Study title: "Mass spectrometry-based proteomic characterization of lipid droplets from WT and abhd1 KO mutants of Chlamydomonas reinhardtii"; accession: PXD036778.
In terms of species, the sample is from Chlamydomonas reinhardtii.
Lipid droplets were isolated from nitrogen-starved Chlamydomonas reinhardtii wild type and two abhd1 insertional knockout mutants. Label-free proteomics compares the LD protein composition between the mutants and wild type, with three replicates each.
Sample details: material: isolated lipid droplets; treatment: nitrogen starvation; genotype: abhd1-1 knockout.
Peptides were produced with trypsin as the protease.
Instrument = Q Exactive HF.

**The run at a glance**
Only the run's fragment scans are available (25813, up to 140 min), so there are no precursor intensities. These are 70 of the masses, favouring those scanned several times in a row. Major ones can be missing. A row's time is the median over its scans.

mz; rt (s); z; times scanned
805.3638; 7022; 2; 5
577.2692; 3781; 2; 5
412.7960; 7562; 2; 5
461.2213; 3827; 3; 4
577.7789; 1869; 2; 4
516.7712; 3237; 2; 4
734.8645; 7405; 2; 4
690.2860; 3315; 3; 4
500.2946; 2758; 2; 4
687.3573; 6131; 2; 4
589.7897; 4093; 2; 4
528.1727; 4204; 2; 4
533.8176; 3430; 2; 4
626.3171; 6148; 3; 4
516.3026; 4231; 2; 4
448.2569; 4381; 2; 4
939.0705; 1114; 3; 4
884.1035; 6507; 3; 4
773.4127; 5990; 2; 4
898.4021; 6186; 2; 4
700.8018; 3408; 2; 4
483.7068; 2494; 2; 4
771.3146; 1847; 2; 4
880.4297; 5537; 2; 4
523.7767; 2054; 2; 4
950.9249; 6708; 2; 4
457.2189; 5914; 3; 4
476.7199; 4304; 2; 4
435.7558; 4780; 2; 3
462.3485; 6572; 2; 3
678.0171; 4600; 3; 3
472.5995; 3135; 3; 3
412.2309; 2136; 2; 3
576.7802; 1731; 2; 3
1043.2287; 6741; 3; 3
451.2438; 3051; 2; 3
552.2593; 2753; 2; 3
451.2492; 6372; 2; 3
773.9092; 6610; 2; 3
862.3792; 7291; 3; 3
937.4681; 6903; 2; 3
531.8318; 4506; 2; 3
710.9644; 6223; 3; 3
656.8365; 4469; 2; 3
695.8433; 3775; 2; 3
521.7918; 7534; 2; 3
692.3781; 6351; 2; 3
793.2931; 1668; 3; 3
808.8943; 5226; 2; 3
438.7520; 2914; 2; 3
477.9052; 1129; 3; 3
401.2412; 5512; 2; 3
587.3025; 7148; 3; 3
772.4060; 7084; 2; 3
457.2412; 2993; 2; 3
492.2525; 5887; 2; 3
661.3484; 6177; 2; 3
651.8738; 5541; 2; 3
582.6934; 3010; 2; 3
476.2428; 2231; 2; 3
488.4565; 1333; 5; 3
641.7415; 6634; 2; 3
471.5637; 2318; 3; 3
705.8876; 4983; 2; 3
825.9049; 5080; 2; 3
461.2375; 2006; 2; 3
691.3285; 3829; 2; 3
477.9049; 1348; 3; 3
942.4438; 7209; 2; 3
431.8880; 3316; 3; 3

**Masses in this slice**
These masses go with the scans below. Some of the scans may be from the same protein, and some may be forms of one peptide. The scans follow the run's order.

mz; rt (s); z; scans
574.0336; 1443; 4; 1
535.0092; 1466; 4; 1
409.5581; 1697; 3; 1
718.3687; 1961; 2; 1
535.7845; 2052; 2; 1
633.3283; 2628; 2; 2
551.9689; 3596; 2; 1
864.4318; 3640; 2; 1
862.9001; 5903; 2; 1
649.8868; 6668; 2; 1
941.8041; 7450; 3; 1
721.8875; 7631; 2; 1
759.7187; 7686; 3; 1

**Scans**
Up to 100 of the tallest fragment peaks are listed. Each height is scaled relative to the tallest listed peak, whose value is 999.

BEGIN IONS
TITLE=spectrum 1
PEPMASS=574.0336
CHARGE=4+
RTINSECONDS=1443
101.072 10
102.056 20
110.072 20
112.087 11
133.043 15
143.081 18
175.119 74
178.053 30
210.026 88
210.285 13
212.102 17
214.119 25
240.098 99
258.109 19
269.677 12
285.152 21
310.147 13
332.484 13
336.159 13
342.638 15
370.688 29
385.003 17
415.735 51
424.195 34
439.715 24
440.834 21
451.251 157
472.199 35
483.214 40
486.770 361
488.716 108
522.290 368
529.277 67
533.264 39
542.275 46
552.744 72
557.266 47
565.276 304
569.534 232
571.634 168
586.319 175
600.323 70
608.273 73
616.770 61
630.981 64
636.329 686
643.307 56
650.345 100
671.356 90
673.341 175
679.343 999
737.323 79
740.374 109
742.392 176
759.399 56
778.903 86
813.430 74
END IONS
Assignment: EQEGHRQEQQAAAAAAASQRR
Estimated probability: 0.99
Assigned peaks: 679.343 is y19 3+ | 636.329 is y18 3+ | 522.290 is y11 2+ | 486.770 is y10 2+ | 569.534 is precursor-H2O 4+ | 742.392 is y7-NH3 | 586.319 is y12 2+ | 571.634 is y16 3+ | 451.251 is y9 2+ | 488.716 is b8-H2O 2+ | 650.345 is y13 2+ | 240.098 is b2-H2O | 671.356 is y6-NH3 | 778.903 is y15 2+ | 737.323 is b6 | 813.430 is y8-NH3 | 175.119 is y1 | 552.744 is b9-H2O 2+ | 600.323 is y5-NH3 | 529.277 is y4-NH3 | 616.770 is b10-H2O 2+ | 415.735 is y8 2+ | 424.195 is b7-H2O 2+ | 214.119 is int AAA | 110.072 is Imm-H | 102.056 is a1 | 258.109 is b2 | 143.081 is int AA | 112.087 is Imm-R-NH3 | 101.072 is Imm-Q

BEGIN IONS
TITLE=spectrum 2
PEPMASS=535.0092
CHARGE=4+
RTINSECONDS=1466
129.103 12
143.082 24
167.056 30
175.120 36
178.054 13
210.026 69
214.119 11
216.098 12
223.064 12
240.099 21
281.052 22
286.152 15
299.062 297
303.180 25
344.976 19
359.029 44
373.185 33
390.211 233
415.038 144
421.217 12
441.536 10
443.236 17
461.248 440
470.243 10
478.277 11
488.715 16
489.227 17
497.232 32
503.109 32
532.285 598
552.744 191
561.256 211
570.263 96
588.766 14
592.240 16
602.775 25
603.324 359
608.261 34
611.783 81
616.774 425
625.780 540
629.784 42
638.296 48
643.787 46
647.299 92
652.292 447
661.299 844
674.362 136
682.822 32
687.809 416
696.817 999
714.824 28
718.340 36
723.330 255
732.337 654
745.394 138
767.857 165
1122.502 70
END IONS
Assignment: EQEGHRQEQQAAAAAAASQR
Estimated probability: 0.99
Assigned peaks: 696.817 is b12 2+ | 661.299 is b11 2+ | 732.337 is b13 2+ | 532.285 is y5 | 625.780 is b10 2+ | 652.292 is b11-H2O 2+ | 461.248 is y4 | 616.774 is b10-H2O 2+ | 687.809 is b12-H2O 2+ | 603.324 is y6 | 723.330 is b13-H2O 2+ | 390.211 is y3 | 552.744 is b9-H2O 2+ | 767.857 is b14 2+ | 745.394 is y8 | 674.362 is y7 | 1122.502 is b9 | 175.120 is y1 | 373.185 is y3-NH3 | 303.180 is y2 | 143.082 is int AA | 240.099 is b2-H2O | 443.236 is y4-H2O | 488.715 is b8-H2O 2+ | 286.152 is y2-NH3 | 216.098 is int SQ | 214.119 is int AAA

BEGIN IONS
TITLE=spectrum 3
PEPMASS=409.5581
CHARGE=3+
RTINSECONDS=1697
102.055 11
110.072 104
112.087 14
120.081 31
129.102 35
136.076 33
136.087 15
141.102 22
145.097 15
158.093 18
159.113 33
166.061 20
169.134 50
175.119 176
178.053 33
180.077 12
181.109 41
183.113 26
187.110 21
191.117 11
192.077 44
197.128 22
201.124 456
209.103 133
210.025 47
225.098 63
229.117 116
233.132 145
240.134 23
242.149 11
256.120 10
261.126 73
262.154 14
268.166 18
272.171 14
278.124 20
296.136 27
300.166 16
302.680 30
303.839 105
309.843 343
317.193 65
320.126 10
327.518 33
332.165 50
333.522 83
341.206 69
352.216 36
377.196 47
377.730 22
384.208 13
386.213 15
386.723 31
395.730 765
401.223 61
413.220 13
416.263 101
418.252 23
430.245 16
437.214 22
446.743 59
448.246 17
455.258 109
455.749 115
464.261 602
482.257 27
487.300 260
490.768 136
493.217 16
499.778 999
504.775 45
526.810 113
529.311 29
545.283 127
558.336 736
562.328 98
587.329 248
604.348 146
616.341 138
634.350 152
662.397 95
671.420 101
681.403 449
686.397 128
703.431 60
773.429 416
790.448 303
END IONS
Assignment: DLAHSVSVSRR
Estimated probability: 0.99
Assigned peaks: 499.778 is y9 2+ | 395.730 is y7 2+ | 464.261 is y8 2+ | 201.124 is a2 | 773.429 is y7-NH3 | 309.843 is y8 3+ | 790.448 is y7 | 587.329 is y5-NH3 | 175.119 is y1 | 604.348 is y5 | 490.768 is y9-H2O 2+ | 209.103 is int AH | 686.397 is y6-NH3 | 229.117 is b2 | 455.749 is y8-NH3 2+ | 455.258 is y8-H2O 2+ | 110.072 is Imm-H | 333.522 is y9 3+ | 225.098 is int HS | 401.223 is y3-NH3 | 181.109 is int AH-CO | 352.216 is y6 2+ | 159.113 is int SV-CO | 386.723 is y7-H2O 2+ | 302.680 is y5 2+ | 296.136 is int AHS | 418.252 is y3 | 437.214 is b4 | 187.110 is int SV | 278.124 is int AHS-H2O | 158.093 is y1-NH3 | 112.087 is Imm-R-NH3

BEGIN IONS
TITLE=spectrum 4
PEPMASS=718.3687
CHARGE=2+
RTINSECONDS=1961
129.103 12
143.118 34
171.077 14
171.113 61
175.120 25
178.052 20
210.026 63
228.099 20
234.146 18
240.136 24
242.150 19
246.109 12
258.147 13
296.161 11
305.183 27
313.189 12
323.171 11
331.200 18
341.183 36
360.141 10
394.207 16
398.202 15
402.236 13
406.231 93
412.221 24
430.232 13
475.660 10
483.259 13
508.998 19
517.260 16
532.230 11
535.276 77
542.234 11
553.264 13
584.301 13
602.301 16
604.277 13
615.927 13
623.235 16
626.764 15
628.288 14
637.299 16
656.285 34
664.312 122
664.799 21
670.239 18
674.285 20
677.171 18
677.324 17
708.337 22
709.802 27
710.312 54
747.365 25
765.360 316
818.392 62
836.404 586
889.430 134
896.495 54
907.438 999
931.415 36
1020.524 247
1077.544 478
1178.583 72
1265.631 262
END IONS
Assignment: VASTGLAATEETASK
Estimated probability: 0.99
Assigned peaks: 907.438 is y9 | 836.404 is y8 | 1077.544 is y11 | 765.360 is y7 | 1265.631 is y13 | 1020.524 is y10 | 889.430 is y9-H2O | 664.312 is y6 | 406.231 is y4 | 535.276 is y5 | 1178.583 is y12 | 818.392 is y8-H2O | 171.113 is b2 | 341.183 is b4-H2O | 143.118 is a2 | 305.183 is y3 | 240.136 is b3-H2O | 228.099 is int STG-H2O | 242.150 is int GLA | 234.146 is y2 | 517.260 is y5-H2O | 398.202 is b5-H2O | 258.147 is b3 | 129.103 is y1-H2O | 246.109 is int STG | 313.189 is int GLAA | 360.141 is int TEE

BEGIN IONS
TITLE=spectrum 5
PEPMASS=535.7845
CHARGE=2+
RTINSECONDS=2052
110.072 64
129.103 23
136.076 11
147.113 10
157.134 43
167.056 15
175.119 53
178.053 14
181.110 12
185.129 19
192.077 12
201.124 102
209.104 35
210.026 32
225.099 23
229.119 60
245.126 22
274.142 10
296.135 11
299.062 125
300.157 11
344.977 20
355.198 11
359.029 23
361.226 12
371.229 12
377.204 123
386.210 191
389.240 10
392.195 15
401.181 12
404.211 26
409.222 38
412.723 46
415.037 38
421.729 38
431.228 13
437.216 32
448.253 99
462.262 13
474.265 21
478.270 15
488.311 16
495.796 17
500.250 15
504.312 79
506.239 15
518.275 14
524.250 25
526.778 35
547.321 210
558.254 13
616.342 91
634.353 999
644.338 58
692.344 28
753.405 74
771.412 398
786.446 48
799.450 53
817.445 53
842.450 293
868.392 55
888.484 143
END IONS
Compared with scan 3, the neutral mass is about 156.10 Da lighter. The peaks in common include scan 3's b2, b4 and y1. Moved by the same mass, divided by the ion's charge: that scan's y5 to 448.253 (y4 here), y7 to 634.353 (y6 here), y8 2+ to 386.210 (y7 2+ here), y9 2+ to 421.729 (y8 2+ here).
Assignment: DLAHSVSVSR
Estimated probability: 0.99
Assigned peaks: 634.353 is y6 | 771.412 is y7 | 842.450 is y8 | 547.321 is y5 | 386.210 is y7 2+ | 377.204 is y7-H2O 2+ | 201.124 is a2 | 448.253 is y4 | 616.342 is y6-H2O | 753.405 is y7-H2O | 110.072 is Imm-H | 229.119 is b2 | 175.119 is y1 | 412.723 is y8-H2O 2+ | 157.134 is int LA-CO | 421.729 is y8 2+ | 409.222 is a4 | 209.104 is int AH | 526.778 is precursor-H2O 2+ | 437.216 is b4 | 692.344 is b7-H2O | 524.250 is b5 | 225.099 is int HS | 245.126 is y2-NH3 | 185.129 is int LA | 506.239 is b5-H2O | 478.270 is y9 2+ | 431.228 is y4-NH3 | 181.110 is int AH-CO | 296.135 is int AHS | 300.157 is b3 | 274.142 is int SVS

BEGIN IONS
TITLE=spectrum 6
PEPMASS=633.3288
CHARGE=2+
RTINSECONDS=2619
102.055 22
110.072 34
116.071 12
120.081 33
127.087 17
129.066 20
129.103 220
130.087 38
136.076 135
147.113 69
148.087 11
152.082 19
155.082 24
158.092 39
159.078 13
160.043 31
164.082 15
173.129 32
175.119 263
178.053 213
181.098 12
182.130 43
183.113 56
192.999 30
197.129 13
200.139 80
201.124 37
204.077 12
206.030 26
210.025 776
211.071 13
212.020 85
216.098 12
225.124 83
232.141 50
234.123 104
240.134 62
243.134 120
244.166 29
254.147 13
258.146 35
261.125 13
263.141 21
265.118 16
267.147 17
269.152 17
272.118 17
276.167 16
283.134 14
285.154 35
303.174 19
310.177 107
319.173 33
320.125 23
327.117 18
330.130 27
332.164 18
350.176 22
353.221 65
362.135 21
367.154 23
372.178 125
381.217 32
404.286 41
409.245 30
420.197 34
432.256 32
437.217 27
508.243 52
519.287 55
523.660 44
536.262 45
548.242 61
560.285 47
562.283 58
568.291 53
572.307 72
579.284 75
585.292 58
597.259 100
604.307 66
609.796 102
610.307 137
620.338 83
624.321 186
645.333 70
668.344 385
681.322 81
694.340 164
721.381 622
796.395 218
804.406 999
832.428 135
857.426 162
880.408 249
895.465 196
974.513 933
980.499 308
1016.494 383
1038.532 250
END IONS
Assignment: QVGLM(+15.99)TTSISGR
Estimated probability: 0.99
Assigned peaks: 721.381 is y7 | 1016.494 is b10-H2O | 175.119 is y1 | 1038.532 is y10 | 624.321 is precursor-H2O 2+ | 620.338 is y6 | 200.139 is a2 | 240.134 is int ISG-H2O | 519.287 is y5 | 232.141 is y2 | 158.092 is y1-NH3 | 258.146 is int ISG | 285.154 is b3 | 319.173 is y3 | 432.256 is y4 | 381.217 is b4-NH3 | 267.147 is b3-H2O

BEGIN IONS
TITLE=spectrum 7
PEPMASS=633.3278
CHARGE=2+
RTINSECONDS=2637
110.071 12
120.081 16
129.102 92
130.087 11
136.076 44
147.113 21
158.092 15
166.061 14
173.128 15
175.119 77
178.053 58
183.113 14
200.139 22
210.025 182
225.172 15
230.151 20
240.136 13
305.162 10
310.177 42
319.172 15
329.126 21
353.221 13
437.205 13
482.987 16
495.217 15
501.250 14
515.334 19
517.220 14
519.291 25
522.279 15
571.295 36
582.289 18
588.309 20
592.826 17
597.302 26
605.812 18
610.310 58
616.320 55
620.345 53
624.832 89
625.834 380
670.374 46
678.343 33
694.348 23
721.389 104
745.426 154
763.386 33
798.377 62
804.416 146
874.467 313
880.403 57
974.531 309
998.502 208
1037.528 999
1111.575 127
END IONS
The same precursor as scan 6 and at about the same time. The peaks in common include that scan's y1, y3, y5, y6 and y7.
Assignment: QVGLM(+15.99)TTSISGR
Estimated probability: 0.90
Assigned peaks: 974.531 is y10-CH4SO | 721.389 is y7 | 175.119 is y1 | 620.345 is y6 | 519.291 is y5 | 200.139 is a2 | 319.172 is y3 | 158.092 is y1-NH3

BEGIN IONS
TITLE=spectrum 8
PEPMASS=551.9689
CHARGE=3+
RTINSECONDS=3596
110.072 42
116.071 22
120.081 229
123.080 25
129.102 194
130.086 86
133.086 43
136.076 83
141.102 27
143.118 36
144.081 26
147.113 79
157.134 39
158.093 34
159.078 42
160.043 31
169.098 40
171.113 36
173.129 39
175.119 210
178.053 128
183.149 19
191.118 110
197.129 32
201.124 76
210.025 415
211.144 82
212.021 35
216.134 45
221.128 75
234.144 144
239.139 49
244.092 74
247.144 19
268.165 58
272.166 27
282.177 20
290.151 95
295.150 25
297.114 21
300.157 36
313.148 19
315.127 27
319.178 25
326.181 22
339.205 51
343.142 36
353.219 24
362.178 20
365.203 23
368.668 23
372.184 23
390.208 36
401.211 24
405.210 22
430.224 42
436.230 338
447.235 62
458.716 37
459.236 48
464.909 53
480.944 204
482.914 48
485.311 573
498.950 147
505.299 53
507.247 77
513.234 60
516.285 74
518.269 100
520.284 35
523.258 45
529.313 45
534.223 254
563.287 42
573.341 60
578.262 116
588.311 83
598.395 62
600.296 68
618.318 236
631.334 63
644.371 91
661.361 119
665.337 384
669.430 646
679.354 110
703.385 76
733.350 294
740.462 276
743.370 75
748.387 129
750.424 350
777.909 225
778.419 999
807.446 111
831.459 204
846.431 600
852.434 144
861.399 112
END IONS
Assignment: VFDRFIKDQASISK
Estimated probability: 0.99
Assigned peaks: 778.419 is b6 | 665.337 is b5 | 750.424 is a6 | 120.081 is Imm-F | 777.909 is y13 2+ | 129.102 is y1-H2O | 234.144 is y2 | 748.387 is y7 | 518.269 is b4 | 130.086 is y1-NH3 | 147.113 is y1 | 505.299 is y5 | 216.134 is y2-H2O | 430.224 is y8-NH3 2+ | 315.127 is int DQA | 362.178 is b3 | 247.144 is b2

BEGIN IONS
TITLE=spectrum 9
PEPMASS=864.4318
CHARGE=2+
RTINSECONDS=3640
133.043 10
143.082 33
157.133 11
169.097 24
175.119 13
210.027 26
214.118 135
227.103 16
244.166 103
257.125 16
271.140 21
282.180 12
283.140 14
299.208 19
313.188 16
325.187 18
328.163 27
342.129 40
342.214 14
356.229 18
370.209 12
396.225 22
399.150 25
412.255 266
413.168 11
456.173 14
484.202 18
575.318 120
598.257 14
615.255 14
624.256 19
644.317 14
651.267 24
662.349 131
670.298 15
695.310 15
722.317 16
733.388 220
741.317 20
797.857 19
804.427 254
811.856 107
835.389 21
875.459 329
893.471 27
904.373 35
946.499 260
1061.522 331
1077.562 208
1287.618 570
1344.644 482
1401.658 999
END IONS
Assignment: AAALGGPEDAAAASYPAPK
Estimated probability: 0.99
Assigned peaks: 1401.658 is y15 | 1287.618 is y13 | 1344.644 is y14 | 1061.522 is y11 | 875.459 is y9 | 412.255 is y4 | 946.499 is y10 | 804.427 is y8 | 733.388 is y7 | 214.118 is b3 | 662.349 is y6 | 575.318 is y5 | 244.166 is y2 | 342.129 is int PED | 143.082 is b2 | 399.150 is int GPED | 169.097 is int PA | 835.389 is b10-H2O | 484.202 is int PEDAA | 325.187 is int LGGP | 313.188 is int AALG | 227.103 is int PE | 644.317 is y13 2+ | 413.168 is int PEDA

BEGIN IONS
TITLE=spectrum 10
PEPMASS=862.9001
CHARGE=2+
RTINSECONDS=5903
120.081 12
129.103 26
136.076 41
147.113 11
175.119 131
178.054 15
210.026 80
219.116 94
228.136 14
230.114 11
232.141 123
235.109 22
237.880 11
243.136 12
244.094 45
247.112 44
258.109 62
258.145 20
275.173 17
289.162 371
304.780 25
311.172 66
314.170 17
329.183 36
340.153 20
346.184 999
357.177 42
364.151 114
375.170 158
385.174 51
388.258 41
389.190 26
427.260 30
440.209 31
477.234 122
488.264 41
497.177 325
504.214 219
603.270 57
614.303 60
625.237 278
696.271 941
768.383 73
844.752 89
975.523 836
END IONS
Assignment: M(+15.99)VQEVAELIAGAC(+47.98)GGGR
Estimated probability: 0.90
Assigned peaks: 346.184 is y4 | 696.271 is y8 | 289.162 is y3 | 497.177 is y5 | 625.237 is y7 | 504.214 is b4 | 375.170 is b3 | 175.119 is y1 | 232.141 is y2 | 219.116 is a2 | 311.172 is b3-CH4SO | 258.109 is int QE | 247.112 is b2 | 357.177 is int VQE | 314.170 is int AEL | 228.136 is int VQ | 243.136 is int EL | 230.114 is int QE-CO

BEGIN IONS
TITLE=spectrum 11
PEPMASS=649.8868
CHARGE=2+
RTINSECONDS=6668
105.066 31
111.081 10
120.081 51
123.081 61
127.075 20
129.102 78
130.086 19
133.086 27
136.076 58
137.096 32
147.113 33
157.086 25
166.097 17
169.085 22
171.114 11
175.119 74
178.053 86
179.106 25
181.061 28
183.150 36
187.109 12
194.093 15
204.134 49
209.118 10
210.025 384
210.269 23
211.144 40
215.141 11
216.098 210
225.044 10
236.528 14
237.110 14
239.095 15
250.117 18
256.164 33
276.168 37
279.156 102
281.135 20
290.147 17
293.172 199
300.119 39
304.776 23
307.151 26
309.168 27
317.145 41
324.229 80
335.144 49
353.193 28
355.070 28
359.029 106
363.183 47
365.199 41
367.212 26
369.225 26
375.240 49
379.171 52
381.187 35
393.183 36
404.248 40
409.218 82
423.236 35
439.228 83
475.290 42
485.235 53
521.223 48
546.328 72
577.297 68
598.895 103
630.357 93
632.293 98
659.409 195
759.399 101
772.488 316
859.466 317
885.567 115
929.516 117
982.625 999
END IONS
Assignment: SQTPLLLAASLGK
Estimated probability: 0.99
Assigned peaks: 982.625 is y10 | 772.488 is y8 | 216.098 is b2 | 659.409 is y7 | 885.567 is y9 | 324.229 is int PLL | 129.102 is y1-H2O | 546.328 is y6 | 204.134 is y2 | 475.290 is y5 | 317.145 is b3 | 404.248 is y4 | 300.119 is b3-NH3 | 147.113 is y1 | 256.164 is int LAA | 130.086 is y1-NH3 | 187.109 is y2-NH3

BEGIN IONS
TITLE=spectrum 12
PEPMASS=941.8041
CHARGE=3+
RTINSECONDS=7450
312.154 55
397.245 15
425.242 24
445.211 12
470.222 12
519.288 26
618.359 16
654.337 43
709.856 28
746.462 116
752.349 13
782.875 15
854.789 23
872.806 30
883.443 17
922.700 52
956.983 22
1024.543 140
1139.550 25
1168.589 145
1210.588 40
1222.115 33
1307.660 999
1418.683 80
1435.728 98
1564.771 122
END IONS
Assignment: VATSEPVDIFSLEQPADYDKVSVTGR
Estimated probability: 0.90
Assigned peaks: 1307.660 is y12 | 1168.589 is y21 2+ | 1024.543 is y9 | 1564.771 is y14 | 746.462 is y7 | 1435.728 is y13 | 1418.683 is y13-NH3 | 312.154 is int PVD | 654.337 is y12 2+ | 1210.588 is y11 | 709.856 is y13-NH3 2+ | 519.288 is y5 | 1139.550 is y10 | 425.242 is int PVDI | 618.359 is y6 | 782.875 is y14 2+ | 470.222 is b5-H2O

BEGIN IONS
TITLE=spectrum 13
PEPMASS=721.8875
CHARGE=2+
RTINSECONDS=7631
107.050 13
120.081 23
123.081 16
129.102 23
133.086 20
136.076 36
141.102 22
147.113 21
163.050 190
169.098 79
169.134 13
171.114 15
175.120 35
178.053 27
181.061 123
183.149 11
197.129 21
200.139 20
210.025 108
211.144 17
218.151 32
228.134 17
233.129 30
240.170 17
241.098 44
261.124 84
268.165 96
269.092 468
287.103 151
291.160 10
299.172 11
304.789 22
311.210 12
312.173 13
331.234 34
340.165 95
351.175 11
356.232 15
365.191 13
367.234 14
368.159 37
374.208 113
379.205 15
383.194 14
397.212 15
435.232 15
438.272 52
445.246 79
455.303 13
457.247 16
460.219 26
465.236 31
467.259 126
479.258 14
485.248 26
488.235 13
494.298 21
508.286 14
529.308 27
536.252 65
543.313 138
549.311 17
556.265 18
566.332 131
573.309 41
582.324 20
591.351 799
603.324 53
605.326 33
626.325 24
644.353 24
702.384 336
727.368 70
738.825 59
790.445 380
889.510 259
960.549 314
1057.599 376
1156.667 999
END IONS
Assignment: not identified

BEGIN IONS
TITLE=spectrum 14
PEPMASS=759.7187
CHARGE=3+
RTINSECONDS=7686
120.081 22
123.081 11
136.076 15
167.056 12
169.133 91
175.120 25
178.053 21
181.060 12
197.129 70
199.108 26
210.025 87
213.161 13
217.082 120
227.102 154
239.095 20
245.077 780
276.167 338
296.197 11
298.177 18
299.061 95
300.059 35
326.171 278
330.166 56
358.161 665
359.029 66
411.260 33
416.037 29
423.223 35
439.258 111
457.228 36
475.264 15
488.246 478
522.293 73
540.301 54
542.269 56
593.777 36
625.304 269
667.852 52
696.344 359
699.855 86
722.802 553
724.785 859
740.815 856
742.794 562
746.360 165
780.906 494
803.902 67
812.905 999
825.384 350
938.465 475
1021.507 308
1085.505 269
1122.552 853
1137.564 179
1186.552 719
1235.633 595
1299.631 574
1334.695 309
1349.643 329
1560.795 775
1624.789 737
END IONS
Assignment: DELVPVPEVLTM(+15.99)LEAHPDTR
Estimated probability: 0.99
Assigned peaks: 812.905 is y14 2+ | 1122.552 is y10-CH4SO | 245.077 is b2 | 1560.795 is y14-CH4SO | 1624.789 is y14 | 1186.552 is y10 | 358.161 is b3 | 1235.633 is y11-CH4SO | 1299.631 is y11 | 780.906 is y14-CH4SO 2+ | 488.246 is y4 | 938.465 is y8 | 696.344 is y6 | 825.384 is y7 | 276.167 is y2 | 1021.507 is y9-CH4SO | 326.171 is int VPE | 625.304 is y5 | 1085.505 is y9 | 227.102 is int PE | 217.082 is a2 | 439.258 is int ELVP | 169.133 is int VP-CO | 699.855 is y12 2+ | 522.293 is int PVPEV | 197.129 is int VP | 803.902 is y14-H2O 2+ | 330.166 is a3 | 540.301 is int PEVLT | 667.852 is y12-CH4SO 2+ | 593.777 is y10 2+ | 457.228 is b4 | 423.223 is int PVPE | 199.108 is int PE-CO | 175.120 is y1 | 213.161 is int LV | 296.197 is int VPV

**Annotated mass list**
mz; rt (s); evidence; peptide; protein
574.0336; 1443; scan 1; EQEGHRQEQQAAAAAAASQRR; AB hydrolase-1 domain-containing protein (A0A2K3DNW7)
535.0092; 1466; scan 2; EQEGHRQEQQAAAAAAASQR; AB hydrolase-1 domain-containing protein (A0A2K3DNW7)
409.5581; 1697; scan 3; DLAHSVSVSRR; AB hydrolase-1 domain-containing protein (A0A2K3DNW7)
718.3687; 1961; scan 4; VASTGLAATEETASK; SURF1-like protein (A8JF96)
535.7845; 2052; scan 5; DLAHSVSVSR; AB hydrolase-1 domain-containing protein (A0A2K3DNW7)
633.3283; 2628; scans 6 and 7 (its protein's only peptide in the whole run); QVGLM(+15.99)TTSISGR; Uncharacterized protein (A8IWW0) (rests on one peptide)
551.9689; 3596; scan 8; VFDRFIKDQASISK; AB hydrolase-1 domain-containing protein (A0A2K3DNW7)
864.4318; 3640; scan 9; AAALGGPEDAAAASYPAPK; SURF1-like protein (A8JF96)
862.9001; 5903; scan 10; M(+15.99)VQEVAELIAGAC(+47.98)GGGR; AB hydrolase-1 domain-containing protein (A0A2K3DNW7)
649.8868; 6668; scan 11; SQTPLLLAASLGK; Uncharacterized protein (A0A2K3CP03)
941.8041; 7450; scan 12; VATSEPVDIFSLEQPADYDKVSVTGR; SURF1-like protein (A8JF96)
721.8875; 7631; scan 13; unknown; -
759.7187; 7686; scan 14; DELVPVPEVLTM(+15.99)LEAHPDTR; AB hydrolase-1 domain-containing protein (A0A2K3DNW7)

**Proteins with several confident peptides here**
- Scans 1, 2, 3, 5, 8, 10 and 14: 7 peptides of AB hydrolase-1 domain-containing protein (CHLRE_06g278119v5, A0A2K3DNW7). These scans cover residues 49-62, 215-235, 381-391, 416-435 and 457-473 of its 504 residues.
- Scans 4, 9 and 12: 3 peptides of SURF1-like protein (CHLRE_16g664700v5, A8JF96). These scans cover residues 39-53, 91-116 and 306-324 of its 388 residues.